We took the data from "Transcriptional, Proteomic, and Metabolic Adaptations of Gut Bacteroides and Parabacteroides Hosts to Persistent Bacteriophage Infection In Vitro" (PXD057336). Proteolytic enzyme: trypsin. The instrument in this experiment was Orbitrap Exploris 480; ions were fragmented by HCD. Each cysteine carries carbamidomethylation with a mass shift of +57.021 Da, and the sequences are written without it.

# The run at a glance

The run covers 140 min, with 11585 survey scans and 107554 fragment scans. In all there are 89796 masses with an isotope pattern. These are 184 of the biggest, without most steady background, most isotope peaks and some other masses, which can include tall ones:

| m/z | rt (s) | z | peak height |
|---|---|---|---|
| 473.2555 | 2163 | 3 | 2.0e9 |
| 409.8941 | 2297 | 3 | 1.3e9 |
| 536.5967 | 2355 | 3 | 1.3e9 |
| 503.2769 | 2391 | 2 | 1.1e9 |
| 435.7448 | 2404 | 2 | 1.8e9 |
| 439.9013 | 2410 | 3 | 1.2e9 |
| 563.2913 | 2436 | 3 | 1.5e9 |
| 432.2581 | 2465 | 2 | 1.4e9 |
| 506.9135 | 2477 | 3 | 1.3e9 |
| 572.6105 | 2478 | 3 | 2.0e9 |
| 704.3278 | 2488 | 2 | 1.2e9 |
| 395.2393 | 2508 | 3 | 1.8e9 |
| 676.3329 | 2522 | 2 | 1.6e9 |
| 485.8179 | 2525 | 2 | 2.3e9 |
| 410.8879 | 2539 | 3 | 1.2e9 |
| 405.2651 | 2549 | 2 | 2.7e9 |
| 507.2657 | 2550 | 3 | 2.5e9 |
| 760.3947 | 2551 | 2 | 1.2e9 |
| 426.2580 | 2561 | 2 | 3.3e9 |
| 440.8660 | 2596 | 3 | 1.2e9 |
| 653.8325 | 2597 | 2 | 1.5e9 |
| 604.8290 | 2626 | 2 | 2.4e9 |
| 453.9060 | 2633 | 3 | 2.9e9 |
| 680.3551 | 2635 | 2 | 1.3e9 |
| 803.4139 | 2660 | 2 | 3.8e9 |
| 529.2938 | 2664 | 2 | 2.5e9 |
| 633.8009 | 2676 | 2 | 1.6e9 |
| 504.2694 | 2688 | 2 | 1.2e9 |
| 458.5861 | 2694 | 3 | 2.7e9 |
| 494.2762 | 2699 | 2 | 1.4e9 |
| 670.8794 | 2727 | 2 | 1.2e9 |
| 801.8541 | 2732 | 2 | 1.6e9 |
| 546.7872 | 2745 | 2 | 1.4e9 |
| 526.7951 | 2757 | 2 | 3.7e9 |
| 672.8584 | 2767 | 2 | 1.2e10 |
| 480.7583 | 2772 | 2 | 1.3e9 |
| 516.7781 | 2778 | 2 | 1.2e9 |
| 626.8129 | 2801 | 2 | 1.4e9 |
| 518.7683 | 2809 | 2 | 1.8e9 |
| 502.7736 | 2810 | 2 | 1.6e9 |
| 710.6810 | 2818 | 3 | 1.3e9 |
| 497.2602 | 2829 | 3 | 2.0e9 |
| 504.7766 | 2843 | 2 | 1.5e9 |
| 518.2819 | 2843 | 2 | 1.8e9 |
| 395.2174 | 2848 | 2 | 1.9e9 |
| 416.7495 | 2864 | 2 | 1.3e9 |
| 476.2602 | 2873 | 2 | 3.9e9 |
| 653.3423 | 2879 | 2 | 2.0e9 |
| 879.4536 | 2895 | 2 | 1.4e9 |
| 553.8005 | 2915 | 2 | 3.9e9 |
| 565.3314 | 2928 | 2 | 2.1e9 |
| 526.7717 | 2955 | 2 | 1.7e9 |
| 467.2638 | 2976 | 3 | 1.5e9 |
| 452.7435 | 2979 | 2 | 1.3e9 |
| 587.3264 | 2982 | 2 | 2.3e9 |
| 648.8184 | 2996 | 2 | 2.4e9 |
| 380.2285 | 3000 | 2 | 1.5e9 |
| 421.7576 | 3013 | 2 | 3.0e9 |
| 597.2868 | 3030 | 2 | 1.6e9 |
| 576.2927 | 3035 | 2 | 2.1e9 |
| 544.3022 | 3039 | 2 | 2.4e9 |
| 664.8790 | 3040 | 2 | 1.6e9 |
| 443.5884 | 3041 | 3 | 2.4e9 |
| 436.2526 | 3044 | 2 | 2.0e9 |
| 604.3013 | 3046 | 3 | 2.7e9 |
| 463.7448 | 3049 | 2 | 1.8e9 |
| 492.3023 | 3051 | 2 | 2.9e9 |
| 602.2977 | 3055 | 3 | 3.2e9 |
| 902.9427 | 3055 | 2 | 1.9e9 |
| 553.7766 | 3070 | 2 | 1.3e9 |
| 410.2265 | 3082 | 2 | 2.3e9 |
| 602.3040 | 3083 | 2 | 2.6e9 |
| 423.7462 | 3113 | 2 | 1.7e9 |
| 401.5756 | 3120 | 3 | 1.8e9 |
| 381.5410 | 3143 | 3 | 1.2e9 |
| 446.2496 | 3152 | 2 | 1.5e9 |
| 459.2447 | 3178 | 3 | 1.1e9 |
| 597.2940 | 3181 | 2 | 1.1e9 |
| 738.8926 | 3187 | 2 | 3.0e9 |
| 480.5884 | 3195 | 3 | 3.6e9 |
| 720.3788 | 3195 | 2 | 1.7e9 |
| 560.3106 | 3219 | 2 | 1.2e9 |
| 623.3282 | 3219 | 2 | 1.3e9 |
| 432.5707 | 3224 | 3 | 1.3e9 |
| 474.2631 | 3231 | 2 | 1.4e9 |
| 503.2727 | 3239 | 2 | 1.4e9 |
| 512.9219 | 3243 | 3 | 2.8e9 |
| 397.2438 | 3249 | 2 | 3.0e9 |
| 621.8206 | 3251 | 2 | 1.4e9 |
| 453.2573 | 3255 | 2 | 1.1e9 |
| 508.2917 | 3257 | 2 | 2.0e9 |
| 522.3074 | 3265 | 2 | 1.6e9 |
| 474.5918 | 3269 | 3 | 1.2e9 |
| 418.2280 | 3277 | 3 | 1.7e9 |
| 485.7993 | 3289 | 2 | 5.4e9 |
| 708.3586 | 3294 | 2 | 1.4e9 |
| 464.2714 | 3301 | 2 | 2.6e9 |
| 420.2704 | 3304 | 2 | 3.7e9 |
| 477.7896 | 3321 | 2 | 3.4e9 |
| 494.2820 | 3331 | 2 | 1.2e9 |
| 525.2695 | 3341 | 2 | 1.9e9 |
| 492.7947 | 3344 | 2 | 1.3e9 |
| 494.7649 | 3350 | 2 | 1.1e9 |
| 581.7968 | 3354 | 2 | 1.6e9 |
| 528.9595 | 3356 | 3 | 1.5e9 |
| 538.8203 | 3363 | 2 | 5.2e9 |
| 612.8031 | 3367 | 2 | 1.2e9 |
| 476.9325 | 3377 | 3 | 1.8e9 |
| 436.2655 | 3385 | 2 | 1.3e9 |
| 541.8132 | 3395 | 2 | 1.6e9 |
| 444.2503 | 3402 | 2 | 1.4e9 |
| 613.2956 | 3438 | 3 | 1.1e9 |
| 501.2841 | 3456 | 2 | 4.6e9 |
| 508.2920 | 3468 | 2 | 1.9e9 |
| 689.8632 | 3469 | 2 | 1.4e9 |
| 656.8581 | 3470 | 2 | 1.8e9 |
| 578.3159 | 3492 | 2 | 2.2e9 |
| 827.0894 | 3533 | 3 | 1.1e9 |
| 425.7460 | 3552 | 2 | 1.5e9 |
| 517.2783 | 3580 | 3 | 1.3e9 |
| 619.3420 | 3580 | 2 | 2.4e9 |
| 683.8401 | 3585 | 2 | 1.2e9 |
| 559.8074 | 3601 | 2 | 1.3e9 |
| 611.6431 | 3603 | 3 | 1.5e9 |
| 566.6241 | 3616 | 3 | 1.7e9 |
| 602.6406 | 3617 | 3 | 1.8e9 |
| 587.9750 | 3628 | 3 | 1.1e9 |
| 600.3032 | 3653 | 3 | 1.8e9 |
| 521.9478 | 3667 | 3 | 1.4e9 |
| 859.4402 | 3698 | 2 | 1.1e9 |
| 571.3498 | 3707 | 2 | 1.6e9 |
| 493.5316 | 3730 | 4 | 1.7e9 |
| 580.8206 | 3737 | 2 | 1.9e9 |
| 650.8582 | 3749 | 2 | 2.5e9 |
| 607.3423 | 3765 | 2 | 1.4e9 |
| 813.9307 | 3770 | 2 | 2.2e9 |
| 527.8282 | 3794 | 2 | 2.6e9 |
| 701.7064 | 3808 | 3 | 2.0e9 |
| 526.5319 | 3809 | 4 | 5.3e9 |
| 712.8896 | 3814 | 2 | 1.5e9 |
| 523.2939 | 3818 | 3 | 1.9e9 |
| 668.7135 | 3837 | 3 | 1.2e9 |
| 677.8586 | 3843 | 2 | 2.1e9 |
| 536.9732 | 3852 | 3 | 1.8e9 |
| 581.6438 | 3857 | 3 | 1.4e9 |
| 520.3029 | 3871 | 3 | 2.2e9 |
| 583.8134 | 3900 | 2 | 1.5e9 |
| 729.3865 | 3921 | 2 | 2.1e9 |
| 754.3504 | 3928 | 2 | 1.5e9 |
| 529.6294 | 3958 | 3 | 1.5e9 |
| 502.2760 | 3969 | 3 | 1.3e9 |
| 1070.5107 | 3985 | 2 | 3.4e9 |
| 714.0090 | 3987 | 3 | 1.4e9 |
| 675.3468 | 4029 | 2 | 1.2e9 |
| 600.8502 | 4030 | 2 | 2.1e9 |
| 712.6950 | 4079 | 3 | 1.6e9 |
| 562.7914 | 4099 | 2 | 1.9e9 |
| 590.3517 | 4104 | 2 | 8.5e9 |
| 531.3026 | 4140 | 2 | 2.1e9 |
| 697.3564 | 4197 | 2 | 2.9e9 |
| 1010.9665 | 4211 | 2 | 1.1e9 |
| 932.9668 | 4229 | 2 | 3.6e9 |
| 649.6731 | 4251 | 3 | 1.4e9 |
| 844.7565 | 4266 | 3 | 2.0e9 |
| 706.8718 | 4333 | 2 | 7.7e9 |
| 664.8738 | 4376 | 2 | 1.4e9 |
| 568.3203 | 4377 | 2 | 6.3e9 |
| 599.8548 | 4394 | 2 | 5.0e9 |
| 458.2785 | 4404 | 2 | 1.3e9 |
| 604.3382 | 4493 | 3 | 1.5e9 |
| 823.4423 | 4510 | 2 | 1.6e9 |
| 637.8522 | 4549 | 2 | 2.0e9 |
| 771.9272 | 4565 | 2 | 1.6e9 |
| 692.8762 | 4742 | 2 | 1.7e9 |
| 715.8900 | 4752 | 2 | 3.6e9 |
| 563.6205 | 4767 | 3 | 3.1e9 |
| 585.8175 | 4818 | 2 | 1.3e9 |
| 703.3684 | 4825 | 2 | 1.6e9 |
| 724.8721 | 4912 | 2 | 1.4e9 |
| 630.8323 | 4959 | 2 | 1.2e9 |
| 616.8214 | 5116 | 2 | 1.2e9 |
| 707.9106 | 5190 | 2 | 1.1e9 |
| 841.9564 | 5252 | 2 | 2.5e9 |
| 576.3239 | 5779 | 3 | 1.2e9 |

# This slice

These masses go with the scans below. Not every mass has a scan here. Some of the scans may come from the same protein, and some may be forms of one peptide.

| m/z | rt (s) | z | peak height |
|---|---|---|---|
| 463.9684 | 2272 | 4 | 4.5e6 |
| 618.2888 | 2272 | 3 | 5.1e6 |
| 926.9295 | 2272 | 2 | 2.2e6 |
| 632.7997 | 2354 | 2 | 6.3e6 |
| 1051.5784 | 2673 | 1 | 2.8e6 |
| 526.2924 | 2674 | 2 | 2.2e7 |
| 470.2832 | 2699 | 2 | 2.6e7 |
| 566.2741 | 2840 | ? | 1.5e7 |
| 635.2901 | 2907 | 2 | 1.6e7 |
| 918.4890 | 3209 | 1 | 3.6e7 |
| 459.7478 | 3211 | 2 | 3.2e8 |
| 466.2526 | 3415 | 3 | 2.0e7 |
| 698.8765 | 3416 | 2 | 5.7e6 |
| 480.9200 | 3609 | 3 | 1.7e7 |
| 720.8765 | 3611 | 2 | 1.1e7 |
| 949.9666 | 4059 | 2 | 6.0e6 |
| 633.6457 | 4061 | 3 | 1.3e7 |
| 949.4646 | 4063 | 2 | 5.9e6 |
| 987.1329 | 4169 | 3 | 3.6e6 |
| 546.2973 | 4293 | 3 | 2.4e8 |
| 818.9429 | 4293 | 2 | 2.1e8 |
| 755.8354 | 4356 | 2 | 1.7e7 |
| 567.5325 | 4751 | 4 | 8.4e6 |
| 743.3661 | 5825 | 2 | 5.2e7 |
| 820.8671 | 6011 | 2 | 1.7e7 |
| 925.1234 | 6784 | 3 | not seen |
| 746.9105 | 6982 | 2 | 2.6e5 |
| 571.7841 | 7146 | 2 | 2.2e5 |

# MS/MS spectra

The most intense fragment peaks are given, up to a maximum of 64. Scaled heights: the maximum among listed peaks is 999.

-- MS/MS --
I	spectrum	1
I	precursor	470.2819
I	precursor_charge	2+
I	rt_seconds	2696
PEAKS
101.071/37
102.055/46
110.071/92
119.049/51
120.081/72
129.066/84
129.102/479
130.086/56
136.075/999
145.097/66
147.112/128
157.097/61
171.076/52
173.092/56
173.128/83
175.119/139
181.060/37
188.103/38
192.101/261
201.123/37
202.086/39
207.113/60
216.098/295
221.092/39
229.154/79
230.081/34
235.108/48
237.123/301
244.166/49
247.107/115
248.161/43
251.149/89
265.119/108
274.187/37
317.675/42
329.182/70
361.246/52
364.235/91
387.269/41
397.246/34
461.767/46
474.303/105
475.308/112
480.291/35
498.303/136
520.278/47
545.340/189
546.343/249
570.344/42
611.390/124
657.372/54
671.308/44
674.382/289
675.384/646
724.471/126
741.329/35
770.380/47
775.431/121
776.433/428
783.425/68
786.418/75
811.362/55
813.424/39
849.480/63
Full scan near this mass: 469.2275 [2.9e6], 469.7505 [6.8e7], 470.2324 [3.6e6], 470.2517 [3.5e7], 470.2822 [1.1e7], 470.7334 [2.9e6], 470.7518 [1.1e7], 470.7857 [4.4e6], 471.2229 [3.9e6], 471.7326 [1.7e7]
Explained peaks:
mz,ion
110.071,imm H
129.102,y1-H2O
130.086,y1-NH3
147.112,y1
188.103,a2
216.098,b2
248.161,y2
329.182,b3
361.246,y3
364.235,internal LIH
461.767,prec-NH3++
480.291,y4-H2O
498.303,y4
611.390,y5
675.384,b6-NH3
724.471,y6
776.433,b7-NH3
Best candidate: TNLIHLTK
Confidence in the match: near certain
From: MarR family transcriptional regulator (DWX27_15775, A0A3E4KZA1, Bacteroides intestinalis)
Likely interfering peptide: YTEASLVR, charge 2, m/z 469.75; its peaks: y1 175.119, b2 265.119, y2 274.187, y3 387.269, y4 474.303, y5 545.340, y6 674.382, y7 775.431

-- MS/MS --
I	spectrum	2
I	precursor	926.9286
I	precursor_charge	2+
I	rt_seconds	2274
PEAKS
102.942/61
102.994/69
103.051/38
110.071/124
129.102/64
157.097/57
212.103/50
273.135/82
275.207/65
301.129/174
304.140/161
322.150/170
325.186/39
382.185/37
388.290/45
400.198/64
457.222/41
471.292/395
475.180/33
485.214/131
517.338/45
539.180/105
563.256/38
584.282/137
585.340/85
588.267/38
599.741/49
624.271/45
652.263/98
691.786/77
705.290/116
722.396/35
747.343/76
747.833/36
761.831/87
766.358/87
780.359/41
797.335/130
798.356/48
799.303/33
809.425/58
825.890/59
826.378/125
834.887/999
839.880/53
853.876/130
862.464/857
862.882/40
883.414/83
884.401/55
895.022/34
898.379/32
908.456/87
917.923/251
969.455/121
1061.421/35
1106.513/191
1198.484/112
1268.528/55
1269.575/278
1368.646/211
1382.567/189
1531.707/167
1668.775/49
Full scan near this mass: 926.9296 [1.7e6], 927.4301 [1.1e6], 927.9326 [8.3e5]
Explained peaks:
mz,ion
110.071,imm H
129.102,y1-H2O
157.097,a2
212.103,internal NP
273.135,internal HY-CO
301.129,internal HY
304.140,b3-H2O
322.150,b3
325.186,internal PNL
400.198,internal HYV
457.222,a4
471.292,y4
485.214,b4
584.282,b5
585.340,y5
691.786,b11++
722.396,y6
747.343,b6
766.358,y12++
797.335,b13++
809.425,y7
825.890,y13-H2O++
826.378,y13-NH3++
834.887,y13++
853.876,b14++
883.414,y14++
884.401,b7
917.923,prec-H2O++
969.455,y8
1106.513,y9
1268.528,b10
1269.575,y10
1368.646,y11
1382.567,b11
1531.707,y12
1668.775,y13
Best candidate: SPHYVYHCSHNPNLK
Confidence in the match: near certain
From: Alpha-amylase (DWZ32_19235, A0AB37M7D3, Bacteroides intestinalis)

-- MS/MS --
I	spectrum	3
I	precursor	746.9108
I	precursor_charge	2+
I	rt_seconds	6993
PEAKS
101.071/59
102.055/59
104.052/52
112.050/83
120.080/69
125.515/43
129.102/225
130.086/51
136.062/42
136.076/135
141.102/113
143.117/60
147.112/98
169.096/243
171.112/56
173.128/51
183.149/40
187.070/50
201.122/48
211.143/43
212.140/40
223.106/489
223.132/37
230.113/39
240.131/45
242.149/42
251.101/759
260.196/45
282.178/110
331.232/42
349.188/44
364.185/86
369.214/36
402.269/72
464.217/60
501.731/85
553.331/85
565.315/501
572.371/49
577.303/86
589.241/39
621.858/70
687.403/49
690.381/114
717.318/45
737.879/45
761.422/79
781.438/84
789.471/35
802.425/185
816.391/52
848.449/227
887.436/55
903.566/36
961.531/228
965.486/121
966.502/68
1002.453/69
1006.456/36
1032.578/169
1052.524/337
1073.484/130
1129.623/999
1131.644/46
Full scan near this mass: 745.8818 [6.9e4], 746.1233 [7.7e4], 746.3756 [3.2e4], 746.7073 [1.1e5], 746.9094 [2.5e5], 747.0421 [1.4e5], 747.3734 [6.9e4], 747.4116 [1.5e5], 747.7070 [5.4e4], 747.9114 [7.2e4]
Explained peaks:
mz,ion
104.052,imm M
129.102,y1-H2O
130.086,y1-NH3
136.076,imm Y
141.102,internal PA-CO
147.112,y1
169.096,internal PA
183.149,internal IP-CO
201.122,y2-NH3
211.143,internal IP
223.106,a2
251.101,b2
282.178,internal IPA
349.188,y3
364.185,b3
369.214,internal PALS
464.217,y4
553.331,internal PALSAL
565.315,y11++
577.303,y5
621.858,y12++
690.381,y6
761.422,y7
848.449,y8
961.531,y9
1032.578,y10
1129.623,y11
Best candidate: SYIPALSALIDMAK
Confidence in the match: near certain
From: Alpha-amylase (DWZ32_19235, A0AB37M7D3, Bacteroides intestinalis)
Likely interfering peptide: MKAEEQVADAISYDDAVAALK, charge 3, m/z 746.70; its peaks: y2 260.196, y3 331.232, y4 402.269, y6 572.371, y7 687.403, b6 717.318, y8 802.425, b7 816.391, y9 965.486, b9 1002.453, y10 1052.524, b10 1073.484

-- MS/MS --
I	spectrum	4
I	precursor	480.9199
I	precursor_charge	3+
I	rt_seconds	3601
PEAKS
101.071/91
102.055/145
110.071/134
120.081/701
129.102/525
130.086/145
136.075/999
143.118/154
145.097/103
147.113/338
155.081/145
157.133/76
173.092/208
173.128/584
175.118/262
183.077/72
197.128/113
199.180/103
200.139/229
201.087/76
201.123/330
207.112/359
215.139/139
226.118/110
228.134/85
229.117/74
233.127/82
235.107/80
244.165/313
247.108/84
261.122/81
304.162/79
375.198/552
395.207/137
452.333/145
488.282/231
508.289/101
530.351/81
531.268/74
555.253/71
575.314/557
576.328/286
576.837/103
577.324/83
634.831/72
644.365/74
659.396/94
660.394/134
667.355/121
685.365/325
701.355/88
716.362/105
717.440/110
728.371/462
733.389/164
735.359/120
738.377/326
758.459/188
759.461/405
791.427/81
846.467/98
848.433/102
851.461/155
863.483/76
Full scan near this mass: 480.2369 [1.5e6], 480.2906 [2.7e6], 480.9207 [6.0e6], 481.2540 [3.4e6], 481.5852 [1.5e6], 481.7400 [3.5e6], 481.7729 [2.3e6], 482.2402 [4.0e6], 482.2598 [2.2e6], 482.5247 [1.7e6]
Explained peaks:
mz,ion
102.055,a1
120.081,imm F
136.075,imm Y
173.092,a2
175.118,y1
183.077,b2-H2O
201.087,b2
304.162,y2
375.198,y3
488.282,y4
575.314,y5
685.365,b6-H2O
738.377,y6
848.433,b7-H2O
851.461,y7
Best candidate: EAFNKLYSIAER
Confidence in the match: near certain
From: Alpha-amylase (DWZ32_19235, A0AB37M7D3, Bacteroides intestinalis)

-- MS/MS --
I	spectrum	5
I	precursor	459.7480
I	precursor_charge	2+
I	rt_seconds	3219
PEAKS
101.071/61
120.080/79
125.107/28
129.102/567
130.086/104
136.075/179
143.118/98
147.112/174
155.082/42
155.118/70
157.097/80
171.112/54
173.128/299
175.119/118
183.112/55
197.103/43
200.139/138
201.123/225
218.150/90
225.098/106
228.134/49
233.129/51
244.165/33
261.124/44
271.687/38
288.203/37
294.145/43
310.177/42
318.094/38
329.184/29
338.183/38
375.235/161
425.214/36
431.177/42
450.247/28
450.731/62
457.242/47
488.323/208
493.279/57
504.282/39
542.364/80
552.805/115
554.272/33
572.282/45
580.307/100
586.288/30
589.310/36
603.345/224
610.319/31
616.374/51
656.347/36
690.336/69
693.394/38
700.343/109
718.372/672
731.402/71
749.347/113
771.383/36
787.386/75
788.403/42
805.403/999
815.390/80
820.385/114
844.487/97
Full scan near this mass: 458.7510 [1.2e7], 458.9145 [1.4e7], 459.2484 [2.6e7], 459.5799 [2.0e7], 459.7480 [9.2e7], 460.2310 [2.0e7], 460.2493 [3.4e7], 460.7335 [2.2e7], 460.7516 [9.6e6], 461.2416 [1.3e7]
Explained peaks:
mz,ion
173.128,a2
175.119,y1
183.112,b2-H2O
201.123,b2
288.203,y2
318.094,internal SDD
375.235,y3
431.177,b4
488.323,y4
603.345,y5
718.372,y6
787.386,y7-H2O
805.403,y7
Best candidate: LSDDISLR
Confidence in the match: near certain
From: Alpha-amylase (DWZ32_19235, A0AB37M7D3, Bacteroides intestinalis)

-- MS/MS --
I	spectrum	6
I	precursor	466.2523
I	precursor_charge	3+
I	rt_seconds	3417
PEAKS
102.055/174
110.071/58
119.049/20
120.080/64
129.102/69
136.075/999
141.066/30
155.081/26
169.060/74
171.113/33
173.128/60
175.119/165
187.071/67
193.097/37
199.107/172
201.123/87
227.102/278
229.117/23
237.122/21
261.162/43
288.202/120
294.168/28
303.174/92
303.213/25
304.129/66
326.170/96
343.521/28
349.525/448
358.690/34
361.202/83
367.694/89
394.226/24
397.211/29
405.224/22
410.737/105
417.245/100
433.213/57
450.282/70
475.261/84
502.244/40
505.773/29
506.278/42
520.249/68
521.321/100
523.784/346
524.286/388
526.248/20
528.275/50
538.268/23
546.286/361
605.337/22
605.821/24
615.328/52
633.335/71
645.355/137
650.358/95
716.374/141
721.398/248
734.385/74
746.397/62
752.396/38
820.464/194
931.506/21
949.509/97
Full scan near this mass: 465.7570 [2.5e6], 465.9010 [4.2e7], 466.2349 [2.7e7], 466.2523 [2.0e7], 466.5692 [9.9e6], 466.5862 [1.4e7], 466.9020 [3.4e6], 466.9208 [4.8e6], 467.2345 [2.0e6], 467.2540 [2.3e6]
Explained peaks:
mz,ion
102.055,a1
110.071,imm H
175.119,y1
288.202,y2
367.694,b7-H2O++
417.245,y3
433.213,b4-H2O
520.249,b5-H2O
528.275,y4-H2O
546.286,y4
633.335,b6-H2O
645.355,y5
734.385,b7-H2O
746.397,y6
752.396,b7
Best candidate: EALHSITVEELR
Confidence in the match: near certain
From: MarR family transcriptional regulator (DWX27_15775, A0A3E4KZA1, Bacteroides intestinalis)
Likely interfering peptide: EGYPEVAEAFKR, charge 3, m/z 465.90; its peaks: b2 187.071, y2 303.213, y3 450.282, y4 521.321, y5 650.358, y6 721.398, y7 820.464, y8 949.509

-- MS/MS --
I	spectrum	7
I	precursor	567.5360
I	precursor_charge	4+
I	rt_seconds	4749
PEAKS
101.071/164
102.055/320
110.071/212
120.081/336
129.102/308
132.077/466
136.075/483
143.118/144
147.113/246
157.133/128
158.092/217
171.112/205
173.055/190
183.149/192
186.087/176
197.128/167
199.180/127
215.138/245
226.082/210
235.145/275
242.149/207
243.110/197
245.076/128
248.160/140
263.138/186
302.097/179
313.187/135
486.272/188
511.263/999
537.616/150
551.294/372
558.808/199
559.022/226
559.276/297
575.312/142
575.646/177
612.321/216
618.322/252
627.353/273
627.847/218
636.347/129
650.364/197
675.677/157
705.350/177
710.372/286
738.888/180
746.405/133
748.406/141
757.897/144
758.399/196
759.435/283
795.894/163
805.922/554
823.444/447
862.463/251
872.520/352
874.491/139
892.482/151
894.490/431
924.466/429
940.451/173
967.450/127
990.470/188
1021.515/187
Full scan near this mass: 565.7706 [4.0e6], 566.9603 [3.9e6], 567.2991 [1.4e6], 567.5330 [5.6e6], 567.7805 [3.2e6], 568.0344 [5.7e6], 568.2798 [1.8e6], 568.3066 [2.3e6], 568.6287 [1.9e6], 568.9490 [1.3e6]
Explained peaks:
mz,ion
101.071,imm Q
102.055,imm E
110.071,imm H
129.102,y1-H2O
147.113,y1
226.082,b2-NH3
243.110,b2
248.160,y2
302.097,internal GDE
537.616,y13+++
558.808,y9++
575.312,y14+++
575.646,y14+++ isotope
618.322,y15+++
627.353,y10++
675.677,y17+++
746.405,y6
748.406,y12++
805.922,y13++
862.463,y14++
Best candidate: NQGDEIDELHKELEQLQTK
Confidence in the match: near certain
From: Alpha-amylase (DWZ32_19235, A0AB37M7D3, Bacteroides intestinalis)

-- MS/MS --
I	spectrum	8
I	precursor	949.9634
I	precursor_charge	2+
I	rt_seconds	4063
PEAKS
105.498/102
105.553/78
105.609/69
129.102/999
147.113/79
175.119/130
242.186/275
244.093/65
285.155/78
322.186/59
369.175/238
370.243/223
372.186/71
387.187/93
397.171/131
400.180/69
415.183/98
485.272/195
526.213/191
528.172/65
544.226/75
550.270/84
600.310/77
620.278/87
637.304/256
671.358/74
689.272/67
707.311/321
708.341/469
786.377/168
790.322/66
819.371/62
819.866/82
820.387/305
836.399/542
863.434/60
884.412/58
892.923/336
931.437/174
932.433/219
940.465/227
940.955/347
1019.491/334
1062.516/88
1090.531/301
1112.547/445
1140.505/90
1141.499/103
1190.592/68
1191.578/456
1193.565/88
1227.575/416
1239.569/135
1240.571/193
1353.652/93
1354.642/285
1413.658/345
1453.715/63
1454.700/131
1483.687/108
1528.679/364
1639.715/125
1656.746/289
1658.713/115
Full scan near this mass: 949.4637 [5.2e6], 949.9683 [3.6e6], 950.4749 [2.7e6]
Explained peaks:
mz,ion
175.119,y1
242.186,b2
244.093,internal QD
322.186,y2
370.243,b3
372.186,internal KQD
485.272,b4
550.270,y4
620.278,y5-NH3
637.304,y5
671.358,b5
708.341,y6
786.377,b6
819.371,y7-NH3
819.866,y13-H2O++
836.399,y7
884.412,y14-NH3++
892.923,y14++
931.437,b7-H2O
932.433,b7-H2O isotope
940.465,prec-H2O++
940.955,prec-NH3++
1062.516,b8
1112.547,y9
1190.592,b9
1227.575,y10
1413.658,y11
1528.679,y12
1639.715,y13-NH3
1656.746,y13
Best candidate: IKQDWDYLQASNNFR picked at isotope +1
Confidence in the match: near certain
From: Alpha-amylase (DWZ32_19235, A0AB37M7D3, Bacteroides intestinalis)

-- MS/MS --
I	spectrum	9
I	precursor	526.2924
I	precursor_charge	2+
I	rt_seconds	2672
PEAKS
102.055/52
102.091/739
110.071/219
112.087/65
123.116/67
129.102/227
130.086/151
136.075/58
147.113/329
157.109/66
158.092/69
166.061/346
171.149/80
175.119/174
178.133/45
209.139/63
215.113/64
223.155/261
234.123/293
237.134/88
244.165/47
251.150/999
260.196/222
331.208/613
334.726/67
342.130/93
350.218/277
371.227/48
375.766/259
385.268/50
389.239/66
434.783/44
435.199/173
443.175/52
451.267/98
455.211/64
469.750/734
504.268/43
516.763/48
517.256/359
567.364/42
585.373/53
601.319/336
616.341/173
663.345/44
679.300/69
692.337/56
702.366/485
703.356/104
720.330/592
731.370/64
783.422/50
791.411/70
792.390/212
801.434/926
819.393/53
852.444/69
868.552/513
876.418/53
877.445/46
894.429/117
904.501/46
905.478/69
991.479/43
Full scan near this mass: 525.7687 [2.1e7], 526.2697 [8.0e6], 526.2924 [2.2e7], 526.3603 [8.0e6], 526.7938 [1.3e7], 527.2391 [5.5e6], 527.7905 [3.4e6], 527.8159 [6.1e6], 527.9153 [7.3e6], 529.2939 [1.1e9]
Explained peaks:
mz,ion
102.055,imm E
110.071,imm H
129.102,y1-H2O
130.086,y1-NH3
147.113,y1
209.139,internal HV-CO
223.155,a2
237.134,internal HV
251.150,b2
260.196,y2
342.130,internal PDE
350.218,b3
371.227,y3-H2O
389.239,y3
443.175,internal TPDE
451.267,b4
455.211,internal PDEI
469.750,y8++
504.268,y4
601.319,y5
663.345,b6
702.366,y6
783.422,y7-H2O
792.390,b7
801.434,y7
905.478,b8
Best candidate: LHVTPDEIK
Confidence in the match: near certain
From: Hydrolase, carbon-nitrogen family (HMPREF2531_05399, A0A139KN45, Bacteroides intestinalis)
Likely interfering peptide: RYDLGDVGR, charge 2, m/z 525.77; its peaks: y1 175.119, y3 331.208, b3 435.199, y6 616.341, b6 720.330, y7 731.370, b7 819.393, b8 876.418, y8 894.429

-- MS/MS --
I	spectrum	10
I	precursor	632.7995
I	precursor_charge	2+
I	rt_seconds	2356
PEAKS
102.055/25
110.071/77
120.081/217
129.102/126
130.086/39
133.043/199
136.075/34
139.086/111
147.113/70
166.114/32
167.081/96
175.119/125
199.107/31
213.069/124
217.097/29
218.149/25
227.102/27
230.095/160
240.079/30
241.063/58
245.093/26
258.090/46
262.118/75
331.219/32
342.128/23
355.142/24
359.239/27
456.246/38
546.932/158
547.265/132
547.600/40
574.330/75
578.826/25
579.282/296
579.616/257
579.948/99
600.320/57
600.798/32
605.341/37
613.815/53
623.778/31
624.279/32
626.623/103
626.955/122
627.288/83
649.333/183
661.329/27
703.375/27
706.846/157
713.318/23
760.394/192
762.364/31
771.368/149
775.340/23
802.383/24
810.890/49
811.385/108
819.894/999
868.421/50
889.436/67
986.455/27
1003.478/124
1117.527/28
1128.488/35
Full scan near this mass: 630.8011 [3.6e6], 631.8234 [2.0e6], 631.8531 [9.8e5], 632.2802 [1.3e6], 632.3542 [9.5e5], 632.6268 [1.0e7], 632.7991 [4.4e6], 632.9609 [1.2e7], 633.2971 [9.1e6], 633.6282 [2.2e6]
Explained peaks:
mz,ion
102.055,imm E
120.081,imm F
175.119,y1
245.093,b2-NH3
262.118,b2
359.239,y3
574.330,y5
703.375,y6
760.394,y7
889.436,y8
986.455,y9-NH3
1003.478,y9
1117.527,y10
Best candidate: FNNEGESQAIR
Confidence in the match: near certain
From: Hydrolase, carbon-nitrogen family (HMPREF2531_05399, A0A139KN45, Bacteroides intestinalis)

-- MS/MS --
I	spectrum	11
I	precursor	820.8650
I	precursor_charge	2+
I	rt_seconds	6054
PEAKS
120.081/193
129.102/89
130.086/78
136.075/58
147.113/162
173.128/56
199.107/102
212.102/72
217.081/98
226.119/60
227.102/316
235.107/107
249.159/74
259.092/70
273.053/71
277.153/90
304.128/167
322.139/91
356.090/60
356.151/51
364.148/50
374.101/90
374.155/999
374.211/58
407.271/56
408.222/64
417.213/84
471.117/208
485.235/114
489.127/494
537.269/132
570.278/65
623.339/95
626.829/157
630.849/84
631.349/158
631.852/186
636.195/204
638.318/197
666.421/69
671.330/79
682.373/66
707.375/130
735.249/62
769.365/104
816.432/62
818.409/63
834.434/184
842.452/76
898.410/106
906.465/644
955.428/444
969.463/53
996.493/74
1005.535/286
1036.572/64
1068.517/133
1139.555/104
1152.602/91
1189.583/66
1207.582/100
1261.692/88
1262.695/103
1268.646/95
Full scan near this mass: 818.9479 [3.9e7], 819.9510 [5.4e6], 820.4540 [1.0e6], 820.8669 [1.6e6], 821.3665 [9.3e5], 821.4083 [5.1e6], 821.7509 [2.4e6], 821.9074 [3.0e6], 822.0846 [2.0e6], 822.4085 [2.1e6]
Explained peaks: none made
Best candidate: unknown
Part of the spectrum fits: SFSIPNPVETPVPEE, charge 2, m/z 821.41; its peaks: b2 235.107, b3 322.139, y3 374.155, y5 570.278, y9 996.493, y11 1207.582, b12 1268.646

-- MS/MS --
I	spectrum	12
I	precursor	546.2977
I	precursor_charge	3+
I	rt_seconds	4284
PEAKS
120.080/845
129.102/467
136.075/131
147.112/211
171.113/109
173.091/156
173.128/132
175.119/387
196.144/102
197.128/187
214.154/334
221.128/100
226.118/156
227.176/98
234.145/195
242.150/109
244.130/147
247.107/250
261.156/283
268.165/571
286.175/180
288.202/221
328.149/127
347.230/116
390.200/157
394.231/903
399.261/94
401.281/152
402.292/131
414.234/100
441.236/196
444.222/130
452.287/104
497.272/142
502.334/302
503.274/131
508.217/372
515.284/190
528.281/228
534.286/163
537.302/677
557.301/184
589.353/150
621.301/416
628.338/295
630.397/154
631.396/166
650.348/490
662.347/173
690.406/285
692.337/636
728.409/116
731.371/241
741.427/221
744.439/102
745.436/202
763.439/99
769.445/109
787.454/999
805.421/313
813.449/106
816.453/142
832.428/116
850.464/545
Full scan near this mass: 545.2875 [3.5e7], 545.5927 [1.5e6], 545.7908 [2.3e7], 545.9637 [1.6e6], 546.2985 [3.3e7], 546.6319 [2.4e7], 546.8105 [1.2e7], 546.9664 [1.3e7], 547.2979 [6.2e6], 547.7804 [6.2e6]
Explained peaks:
mz,ion
120.080,imm F
129.102,y1-H2O
147.112,y1
226.118,b2-H2O
234.145,y2
244.130,b2
286.175,y5-H2O++
328.149,internal PTE
347.230,y3
394.231,y7++
414.234,b4
441.236,internal PTEI
497.272,b5-H2O
515.284,b5
589.353,y5
662.347,b6
690.406,y6
731.371,b7-H2O
769.445,y7-H2O
787.454,y7
832.428,b8-H2O
Best candidate: DKGITFSTPTEIISK
Confidence in the match: near certain
From: Alpha-amylase (DWZ32_19235, A0AB37M7D3, Bacteroides intestinalis)

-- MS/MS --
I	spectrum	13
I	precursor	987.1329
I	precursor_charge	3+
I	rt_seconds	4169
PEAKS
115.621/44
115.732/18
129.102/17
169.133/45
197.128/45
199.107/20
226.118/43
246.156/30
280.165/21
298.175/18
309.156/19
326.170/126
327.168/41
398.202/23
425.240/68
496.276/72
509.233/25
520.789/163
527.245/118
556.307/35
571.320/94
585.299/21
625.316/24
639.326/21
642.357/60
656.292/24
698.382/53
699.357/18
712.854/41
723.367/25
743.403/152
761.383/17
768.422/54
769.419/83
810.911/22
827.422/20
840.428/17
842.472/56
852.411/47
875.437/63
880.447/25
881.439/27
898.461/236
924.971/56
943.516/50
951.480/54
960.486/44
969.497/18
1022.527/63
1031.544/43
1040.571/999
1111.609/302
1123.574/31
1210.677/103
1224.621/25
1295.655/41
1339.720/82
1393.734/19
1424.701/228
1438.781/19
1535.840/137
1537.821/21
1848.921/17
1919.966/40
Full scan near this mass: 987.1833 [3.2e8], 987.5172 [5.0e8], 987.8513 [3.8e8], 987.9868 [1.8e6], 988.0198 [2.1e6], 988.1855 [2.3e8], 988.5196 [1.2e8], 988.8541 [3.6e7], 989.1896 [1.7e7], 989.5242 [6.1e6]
Explained peaks: none made
Best candidate: no peptide assigned
Part of the spectrum fits: AKQQELAEPQTAEPVEVAPTVTAPVEAR, charge 3, m/z 987.18; its peaks: y2 246.156, y5 571.320, b5 585.299, y6 642.357, b6 698.382, y7 743.403, b7 769.419, y8 842.472, b8 898.461, y9 943.516, y10 1040.571, y11 1111.609, b10 1123.574, y12 1210.677, b11 1224.621, b12 1295.655, y13 1339.720, b13 1424.701, y14 1438.781, y15 1535.840, b18 1919.966

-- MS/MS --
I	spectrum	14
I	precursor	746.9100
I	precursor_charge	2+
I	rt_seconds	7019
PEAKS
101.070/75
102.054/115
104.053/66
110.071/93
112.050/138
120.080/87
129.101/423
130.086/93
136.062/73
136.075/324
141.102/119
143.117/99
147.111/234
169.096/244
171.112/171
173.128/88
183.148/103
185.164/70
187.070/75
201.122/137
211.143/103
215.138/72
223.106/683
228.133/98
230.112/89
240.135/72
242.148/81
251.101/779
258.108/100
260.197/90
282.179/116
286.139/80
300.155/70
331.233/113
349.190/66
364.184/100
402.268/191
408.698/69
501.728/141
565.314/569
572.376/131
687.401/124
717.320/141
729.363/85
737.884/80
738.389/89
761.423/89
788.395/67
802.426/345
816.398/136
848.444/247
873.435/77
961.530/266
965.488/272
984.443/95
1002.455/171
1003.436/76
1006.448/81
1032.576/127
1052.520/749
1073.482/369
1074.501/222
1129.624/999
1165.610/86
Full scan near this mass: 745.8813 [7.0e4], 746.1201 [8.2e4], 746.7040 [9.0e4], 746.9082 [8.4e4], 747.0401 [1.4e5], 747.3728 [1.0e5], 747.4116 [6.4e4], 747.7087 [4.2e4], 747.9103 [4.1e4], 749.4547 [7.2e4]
Same precursor as scan 3 and at about the same time. Recurring here: that scan's y1, y3, y7, y8, y9, y10, y11 and y11++.
Explained peaks:
mz,ion
104.053,imm M
129.101,y1-H2O
130.086,y1-NH3
136.075,imm Y
141.102,internal PA-CO
147.111,y1
169.096,internal PA
183.148,internal IP-CO
201.122,y2-NH3
211.143,internal IP
223.106,a2
251.101,b2
282.179,internal IPA
349.190,y3
364.184,b3
565.314,y11++
737.884,prec-H2O++
738.389,prec-NH3++
761.423,y7
848.444,y8
961.530,y9
1032.576,y10
1129.624,y11
Best candidate: SYIPALSALIDMAK
Confidence in the match: near certain
From: Alpha-amylase (DWZ32_19235, A0AB37M7D3, Bacteroides intestinalis)
Likely interfering peptide: MKAEEQVADAISYDDAVAALK, charge 3, m/z 746.70; its peaks: y2 260.197, y3 331.233, y4 402.268, y6 572.376, y7 687.401, b6 717.320, y8 802.426, y9 965.488, b9 1002.455, y10 1052.520, b10 1073.482

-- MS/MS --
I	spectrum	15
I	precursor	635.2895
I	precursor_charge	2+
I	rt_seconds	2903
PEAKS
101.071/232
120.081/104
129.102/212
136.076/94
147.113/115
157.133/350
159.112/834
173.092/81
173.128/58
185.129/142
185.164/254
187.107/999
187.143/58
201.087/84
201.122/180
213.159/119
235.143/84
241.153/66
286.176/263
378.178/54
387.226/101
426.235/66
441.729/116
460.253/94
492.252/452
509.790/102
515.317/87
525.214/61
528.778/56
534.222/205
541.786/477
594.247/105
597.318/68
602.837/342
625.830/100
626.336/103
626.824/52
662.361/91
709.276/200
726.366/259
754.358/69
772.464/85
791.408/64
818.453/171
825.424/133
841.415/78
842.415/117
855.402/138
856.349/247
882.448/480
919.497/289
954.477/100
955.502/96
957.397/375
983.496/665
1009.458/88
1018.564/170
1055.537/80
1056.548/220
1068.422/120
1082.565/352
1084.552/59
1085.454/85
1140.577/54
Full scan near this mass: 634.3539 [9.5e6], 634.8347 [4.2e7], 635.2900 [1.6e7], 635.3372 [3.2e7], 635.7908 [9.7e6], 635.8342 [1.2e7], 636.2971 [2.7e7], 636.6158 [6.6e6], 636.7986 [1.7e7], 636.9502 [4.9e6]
Explained peaks:
mz,ion
101.071,imm Q
120.081,imm F
129.102,y1-H2O
147.113,y1
157.133,a2
185.129,b2
201.122,y2-NH3
378.178,y3
534.222,y9-H2O++
594.247,y5
709.276,y6
856.349,y7
957.397,y8
1068.422,y9-NH3
1085.454,y9
Best candidate: ALQTFDTDCAK
Confidence in the match: near certain
From: Hydrolase, carbon-nitrogen family (HMPREF2531_05399, A0A139KN45, Bacteroides intestinalis)
Likely interfering peptide: SVVTGVEM(ox)FRK, charge 2, m/z 634.83; its peaks: b2 187.107, b3 286.176, b4 387.226, y4 597.318, y6 825.424, y7 882.448, y8 983.496, y9 1082.565

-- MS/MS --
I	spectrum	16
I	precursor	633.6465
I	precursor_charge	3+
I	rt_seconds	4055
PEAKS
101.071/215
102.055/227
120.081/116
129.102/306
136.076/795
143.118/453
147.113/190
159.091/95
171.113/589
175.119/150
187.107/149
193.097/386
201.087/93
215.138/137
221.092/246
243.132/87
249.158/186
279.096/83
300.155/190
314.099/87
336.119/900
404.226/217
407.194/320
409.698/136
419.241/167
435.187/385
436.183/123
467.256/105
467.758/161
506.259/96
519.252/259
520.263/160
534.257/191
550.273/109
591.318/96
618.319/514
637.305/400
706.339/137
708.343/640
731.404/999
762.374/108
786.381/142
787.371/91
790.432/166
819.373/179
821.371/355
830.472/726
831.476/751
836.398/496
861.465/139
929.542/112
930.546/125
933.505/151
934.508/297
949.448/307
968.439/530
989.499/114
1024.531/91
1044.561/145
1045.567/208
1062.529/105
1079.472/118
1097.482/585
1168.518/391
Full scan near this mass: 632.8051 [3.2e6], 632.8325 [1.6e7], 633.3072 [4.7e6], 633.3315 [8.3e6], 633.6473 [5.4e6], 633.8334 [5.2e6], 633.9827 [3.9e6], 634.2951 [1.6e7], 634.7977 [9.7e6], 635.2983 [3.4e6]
Explained peaks:
mz,ion
101.071,imm Q
120.081,imm F
136.076,imm Y
159.091,imm W
175.119,y1
409.698,y7-H2O++
467.256,b4-H2O
550.273,y4
637.305,y5
708.343,y6
786.381,b6
819.373,y7-NH3
836.398,y7
949.448,b7
1062.529,b8
Best candidate: IKQDWDYLQASNNFR picked at isotope +1
Confidence in the match: near certain
From: Alpha-amylase (DWZ32_19235, A0AB37M7D3, Bacteroides intestinalis)

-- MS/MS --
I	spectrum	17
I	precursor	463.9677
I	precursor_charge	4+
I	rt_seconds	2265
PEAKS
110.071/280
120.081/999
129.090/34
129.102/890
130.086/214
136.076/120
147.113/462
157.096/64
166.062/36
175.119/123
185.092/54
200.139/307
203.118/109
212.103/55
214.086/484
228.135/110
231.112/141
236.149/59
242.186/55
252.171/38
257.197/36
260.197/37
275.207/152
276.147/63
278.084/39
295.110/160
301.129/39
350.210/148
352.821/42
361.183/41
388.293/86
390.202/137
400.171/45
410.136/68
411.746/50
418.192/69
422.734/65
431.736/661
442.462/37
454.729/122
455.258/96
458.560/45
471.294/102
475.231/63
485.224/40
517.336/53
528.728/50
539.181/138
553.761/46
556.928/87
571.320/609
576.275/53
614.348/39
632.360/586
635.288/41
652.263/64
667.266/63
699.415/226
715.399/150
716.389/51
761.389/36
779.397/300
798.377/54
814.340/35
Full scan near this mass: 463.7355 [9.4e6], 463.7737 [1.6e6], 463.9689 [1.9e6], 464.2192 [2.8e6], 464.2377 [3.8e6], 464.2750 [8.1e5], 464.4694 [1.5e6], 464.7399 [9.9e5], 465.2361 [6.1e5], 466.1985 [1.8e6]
Explained peaks:
mz,ion
110.071,imm H
129.102,y1-H2O
130.086,y1-NH3
136.076,imm Y
147.113,y1
157.096,a2
185.092,b2
236.149,y4++
242.186,y2-H2O
260.197,y2
471.294,y4
485.224,y8++
553.761,y9++
556.928,y13+++
635.288,y10++
Best candidate: SPHYVYHCSHNPNLK
Confidence in the match: near certain
From: Alpha-amylase (DWZ32_19235, A0AB37M7D3, Bacteroides intestinalis)
Likely interfering peptide: FM(ox)DEIKK, charge 2, m/z 463.74; its peaks: y2 275.207, b2 295.110, y3 388.293, b3 410.136, y4 517.336, b4 539.181, y5 632.360, b5 652.263, y6 779.397

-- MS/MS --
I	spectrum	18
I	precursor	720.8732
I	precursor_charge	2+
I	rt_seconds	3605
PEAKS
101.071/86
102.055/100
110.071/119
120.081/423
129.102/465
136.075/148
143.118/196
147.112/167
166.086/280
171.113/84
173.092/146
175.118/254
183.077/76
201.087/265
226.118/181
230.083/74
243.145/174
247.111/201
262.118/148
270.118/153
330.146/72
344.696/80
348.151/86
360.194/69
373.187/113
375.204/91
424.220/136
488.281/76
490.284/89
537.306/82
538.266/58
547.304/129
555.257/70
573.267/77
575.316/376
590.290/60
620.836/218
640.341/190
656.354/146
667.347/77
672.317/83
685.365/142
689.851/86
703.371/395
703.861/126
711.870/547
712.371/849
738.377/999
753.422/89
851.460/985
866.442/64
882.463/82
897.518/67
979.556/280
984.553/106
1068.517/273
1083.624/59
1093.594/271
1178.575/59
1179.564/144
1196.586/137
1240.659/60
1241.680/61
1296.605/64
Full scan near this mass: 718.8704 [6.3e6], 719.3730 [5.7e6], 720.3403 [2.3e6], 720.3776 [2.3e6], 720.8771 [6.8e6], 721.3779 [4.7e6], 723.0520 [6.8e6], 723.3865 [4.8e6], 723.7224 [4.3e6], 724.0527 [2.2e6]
The same neutral mass as scan 4, at another charge and at about the same time. Shared peaks include scan 4's b2, y1, y3, y4, y5, y6 and y7.
Explained peaks:
mz,ion
102.055,a1
120.081,imm F
136.075,imm Y
173.092,a2
175.118,y1
183.077,b2-H2O
201.087,b2
243.145,internal NK
262.118,internal FN
330.146,b3-H2O
348.151,b3
375.204,y3
488.281,y4
490.284,y8++
547.304,y9++
573.267,b5-NH3
575.316,y5
590.290,b5
620.836,y10++
656.354,y11++
685.365,b6-H2O
703.371,b6
711.870,prec-H2O++
712.371,prec-NH3++
738.377,y6
851.460,y7
866.442,b7
979.556,y8
1093.594,y9
1240.659,y10
Best candidate: EAFNKLYSIAER
Confidence in the match: near certain
From: Alpha-amylase (DWZ32_19235, A0AB37M7D3, Bacteroides intestinalis)
Likely interfering peptide: VM(ox)QGEEIGTLVHN, charge 2, m/z 721.85; its peaks: b2 247.111, y2 270.118, y6 640.341, y7 753.422, y8 882.463, y11 1196.586

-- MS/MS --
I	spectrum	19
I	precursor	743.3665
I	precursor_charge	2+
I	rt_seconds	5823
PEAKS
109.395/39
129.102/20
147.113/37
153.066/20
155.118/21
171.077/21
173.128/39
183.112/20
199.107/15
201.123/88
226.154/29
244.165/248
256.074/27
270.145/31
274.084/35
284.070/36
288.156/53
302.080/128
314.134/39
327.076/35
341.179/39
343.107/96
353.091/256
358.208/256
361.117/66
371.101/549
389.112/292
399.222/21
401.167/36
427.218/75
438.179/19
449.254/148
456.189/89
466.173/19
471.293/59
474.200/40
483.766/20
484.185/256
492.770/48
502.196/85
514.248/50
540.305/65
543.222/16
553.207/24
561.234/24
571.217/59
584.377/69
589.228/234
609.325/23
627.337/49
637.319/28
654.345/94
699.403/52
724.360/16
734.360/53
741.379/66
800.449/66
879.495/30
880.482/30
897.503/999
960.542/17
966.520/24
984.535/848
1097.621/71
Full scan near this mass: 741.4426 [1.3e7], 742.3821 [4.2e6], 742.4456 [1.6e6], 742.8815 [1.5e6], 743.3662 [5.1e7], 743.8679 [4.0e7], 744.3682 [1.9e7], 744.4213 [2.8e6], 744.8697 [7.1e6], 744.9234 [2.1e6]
Explained peaks: none made
Best candidate: not identified

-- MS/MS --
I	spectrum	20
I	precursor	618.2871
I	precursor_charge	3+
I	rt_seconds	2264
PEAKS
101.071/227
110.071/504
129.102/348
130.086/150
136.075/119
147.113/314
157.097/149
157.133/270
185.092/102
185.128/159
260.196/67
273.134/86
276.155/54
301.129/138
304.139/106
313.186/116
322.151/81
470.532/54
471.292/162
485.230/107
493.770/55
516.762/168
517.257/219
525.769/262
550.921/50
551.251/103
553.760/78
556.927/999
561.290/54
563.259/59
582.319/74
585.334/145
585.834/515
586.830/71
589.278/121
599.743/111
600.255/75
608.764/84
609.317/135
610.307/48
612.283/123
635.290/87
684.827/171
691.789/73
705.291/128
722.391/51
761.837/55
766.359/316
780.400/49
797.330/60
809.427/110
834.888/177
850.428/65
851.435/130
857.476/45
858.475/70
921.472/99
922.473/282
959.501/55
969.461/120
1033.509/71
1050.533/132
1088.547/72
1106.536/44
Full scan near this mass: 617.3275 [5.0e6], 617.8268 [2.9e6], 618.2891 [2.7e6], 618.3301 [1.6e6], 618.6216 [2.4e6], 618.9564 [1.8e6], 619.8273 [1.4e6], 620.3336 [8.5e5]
Same neutral mass as scan 17, in a different charge state and at about the same time. Recurring here: scan 17's b2, y1, y2, y4, y8++, y9++, y10++ and y13+++.
Explained peaks:
mz,ion
110.071,imm H
129.102,y1-H2O
130.086,y1-NH3
136.075,imm Y
147.113,y1
157.097,a2
185.092,b2
260.196,y2
304.139,b3-H2O
322.151,b3
471.292,y4
485.230,y8++
553.760,y9++
556.927,y13+++
563.259,internal HYVY
585.334,y5
589.278,y14+++
612.283,prec-H2O+++
635.290,y10++
684.827,y11++
691.789,b11++
722.391,y6
766.359,y12++
797.330,b13++
809.427,y7
834.888,y13++
969.461,y8
Best candidate: SPHYVYHCSHNPNLK
Confidence in the match: near certain
From: Alpha-amylase (DWZ32_19235, A0AB37M7D3, Bacteroides intestinalis)

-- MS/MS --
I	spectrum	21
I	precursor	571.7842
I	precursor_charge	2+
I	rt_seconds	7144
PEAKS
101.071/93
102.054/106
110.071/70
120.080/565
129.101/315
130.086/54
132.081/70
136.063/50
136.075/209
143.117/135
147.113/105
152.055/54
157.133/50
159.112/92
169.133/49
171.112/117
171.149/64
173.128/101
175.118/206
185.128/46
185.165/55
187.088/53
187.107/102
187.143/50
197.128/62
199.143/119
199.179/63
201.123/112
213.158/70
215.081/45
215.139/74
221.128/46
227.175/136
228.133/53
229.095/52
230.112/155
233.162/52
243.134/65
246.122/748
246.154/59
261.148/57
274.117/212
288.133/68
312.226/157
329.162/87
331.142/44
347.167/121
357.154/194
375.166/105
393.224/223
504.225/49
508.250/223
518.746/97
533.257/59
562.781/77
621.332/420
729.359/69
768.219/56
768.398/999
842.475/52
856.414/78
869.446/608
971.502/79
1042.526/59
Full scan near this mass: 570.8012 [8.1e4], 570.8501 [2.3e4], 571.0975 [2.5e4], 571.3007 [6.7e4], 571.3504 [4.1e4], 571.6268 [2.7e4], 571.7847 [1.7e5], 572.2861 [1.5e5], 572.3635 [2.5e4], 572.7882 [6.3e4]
Explained peaks: none made
Best candidate: no confident match

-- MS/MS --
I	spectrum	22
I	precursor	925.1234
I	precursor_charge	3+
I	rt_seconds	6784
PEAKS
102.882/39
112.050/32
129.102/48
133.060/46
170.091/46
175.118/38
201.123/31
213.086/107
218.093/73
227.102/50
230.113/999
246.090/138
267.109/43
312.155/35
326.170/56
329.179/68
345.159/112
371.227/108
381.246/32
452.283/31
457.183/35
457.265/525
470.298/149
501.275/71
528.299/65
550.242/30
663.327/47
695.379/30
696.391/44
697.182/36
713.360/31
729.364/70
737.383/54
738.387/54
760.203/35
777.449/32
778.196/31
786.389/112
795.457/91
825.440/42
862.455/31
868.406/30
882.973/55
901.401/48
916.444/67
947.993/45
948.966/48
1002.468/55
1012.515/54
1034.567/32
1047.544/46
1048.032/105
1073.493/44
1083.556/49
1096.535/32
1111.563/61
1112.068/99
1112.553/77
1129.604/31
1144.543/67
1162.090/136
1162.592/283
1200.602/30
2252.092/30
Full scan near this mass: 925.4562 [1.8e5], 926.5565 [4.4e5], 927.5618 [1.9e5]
Explained peaks: none made
Best candidate: no peptide assigned

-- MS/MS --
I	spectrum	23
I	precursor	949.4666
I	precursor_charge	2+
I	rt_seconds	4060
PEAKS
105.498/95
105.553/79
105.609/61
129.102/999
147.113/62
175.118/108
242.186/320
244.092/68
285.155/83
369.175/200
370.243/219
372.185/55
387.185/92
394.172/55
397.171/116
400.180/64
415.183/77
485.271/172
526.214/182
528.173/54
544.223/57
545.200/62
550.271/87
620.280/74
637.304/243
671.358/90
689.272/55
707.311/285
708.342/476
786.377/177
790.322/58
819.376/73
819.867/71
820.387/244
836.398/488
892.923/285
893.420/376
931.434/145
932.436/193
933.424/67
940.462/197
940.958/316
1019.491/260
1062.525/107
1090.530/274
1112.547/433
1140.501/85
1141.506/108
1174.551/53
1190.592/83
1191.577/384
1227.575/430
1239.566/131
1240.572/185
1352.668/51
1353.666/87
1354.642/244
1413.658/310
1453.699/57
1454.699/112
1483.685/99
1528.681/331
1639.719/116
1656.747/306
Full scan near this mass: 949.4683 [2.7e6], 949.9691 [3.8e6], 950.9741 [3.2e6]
Explained peaks:
mz,ion
175.118,y1
242.186,b2
244.092,internal QD
370.243,b3
372.185,internal KQD
485.271,b4
545.200,internal QDWD
550.271,y4
620.280,y5-NH3
637.304,y5
671.358,b5
708.342,y6
786.377,b6
819.376,y7-NH3
819.867,y13-H2O++
836.398,y7
892.923,y14++
893.420,y14++ isotope
931.434,b7-H2O
940.462,prec-H2O++
940.958,prec-NH3++
1062.525,b8
1112.547,y9
1190.592,b9
1227.575,y10
1413.658,y11
1528.681,y12
1639.719,y13-NH3
1656.747,y13
Best candidate: IKQDWDYLQASNNFR
Confidence in the match: near certain
From: Alpha-amylase (DWZ32_19235, A0AB37M7D3, Bacteroides intestinalis)

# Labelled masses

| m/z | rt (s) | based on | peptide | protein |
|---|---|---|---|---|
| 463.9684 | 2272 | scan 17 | SPHYVYHCSHNPNLK | Alpha-amylase (A0AB37M7D3) |
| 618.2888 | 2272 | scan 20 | SPHYVYHCSHNPNLK | Alpha-amylase (A0AB37M7D3) |
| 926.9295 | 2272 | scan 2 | SPHYVYHCSHNPNLK | Alpha-amylase (A0AB37M7D3) |
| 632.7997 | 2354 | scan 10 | FNNEGESQAIR | Hydrolase, carbon-nitrogen family (A0A139KN45) |
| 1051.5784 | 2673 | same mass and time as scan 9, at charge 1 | LHVTPDEIK | Hydrolase, carbon-nitrogen family (A0A139KN45) |
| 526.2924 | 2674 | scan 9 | LHVTPDEIK | Hydrolase, carbon-nitrogen family (A0A139KN45) |
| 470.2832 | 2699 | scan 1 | TNLIHLTK | MarR family transcriptional regulator (A0A3E4KZA1) |
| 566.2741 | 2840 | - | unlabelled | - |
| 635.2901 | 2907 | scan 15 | ALQTFDTDCAK | Hydrolase, carbon-nitrogen family (A0A139KN45) |
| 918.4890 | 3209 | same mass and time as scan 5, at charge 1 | LSDDISLR | Alpha-amylase (A0AB37M7D3) |
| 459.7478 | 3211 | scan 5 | LSDDISLR | Alpha-amylase (A0AB37M7D3) |
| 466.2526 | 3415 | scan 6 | EALHSITVEELR | MarR family transcriptional regulator (A0A3E4KZA1) |
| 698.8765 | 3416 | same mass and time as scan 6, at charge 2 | EALHSITVEELR | MarR family transcriptional regulator (A0A3E4KZA1) |
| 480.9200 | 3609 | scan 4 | EAFNKLYSIAER | Alpha-amylase (A0AB37M7D3) |
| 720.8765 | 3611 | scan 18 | EAFNKLYSIAER | Alpha-amylase (A0AB37M7D3) |
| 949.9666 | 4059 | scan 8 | IKQDWDYLQASNNFR picked at isotope +1 | Alpha-amylase (A0AB37M7D3) |
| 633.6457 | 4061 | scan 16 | IKQDWDYLQASNNFR picked at isotope +1 | Alpha-amylase (A0AB37M7D3) |
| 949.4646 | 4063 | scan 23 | IKQDWDYLQASNNFR | Alpha-amylase (A0AB37M7D3) |
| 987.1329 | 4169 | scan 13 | unlabelled | - |
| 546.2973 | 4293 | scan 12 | DKGITFSTPTEIISK | Alpha-amylase (A0AB37M7D3) |
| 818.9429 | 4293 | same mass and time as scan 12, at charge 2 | DKGITFSTPTEIISK | Alpha-amylase (A0AB37M7D3) |
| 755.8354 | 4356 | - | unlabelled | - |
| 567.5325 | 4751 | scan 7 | NQGDEIDELHKELEQLQTK | Alpha-amylase (A0AB37M7D3) |
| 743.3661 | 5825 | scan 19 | unlabelled | - |
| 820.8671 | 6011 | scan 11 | unlabelled | - |
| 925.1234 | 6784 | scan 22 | unlabelled | - |
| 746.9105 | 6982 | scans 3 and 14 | SYIPALSALIDMAK | Alpha-amylase (A0AB37M7D3) |
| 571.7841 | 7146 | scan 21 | unlabelled | - |

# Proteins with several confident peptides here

- Scans 1 and 6: 2 peptides of MarR family transcriptional regulator (DWX27_15775, A0A3E4KZA1, Bacteroides intestinalis). These scans cover residues 96-103 and 122-133 of its 148 residues.
- Scans 2, 3, 4, 5, 7, 8, 12, 14, 16, 17, 18, 20 and 23: 7 peptides of Alpha-amylase (DWZ32_19235, A0AB37M7D3, Bacteroides intestinalis). These scans cover residues 47-60, 178-192, 200-207, 269-283, 316-327, 336-350 and 409-427 of its 466 residues.
- Scans 9, 10 and 15: 3 peptides of Hydrolase, carbon-nitrogen family (HMPREF2531_05399, A0A139KN45, Bacteroides intestinalis). These scans cover residues 276-286, 343-351 and 360-370 of its 510 residues.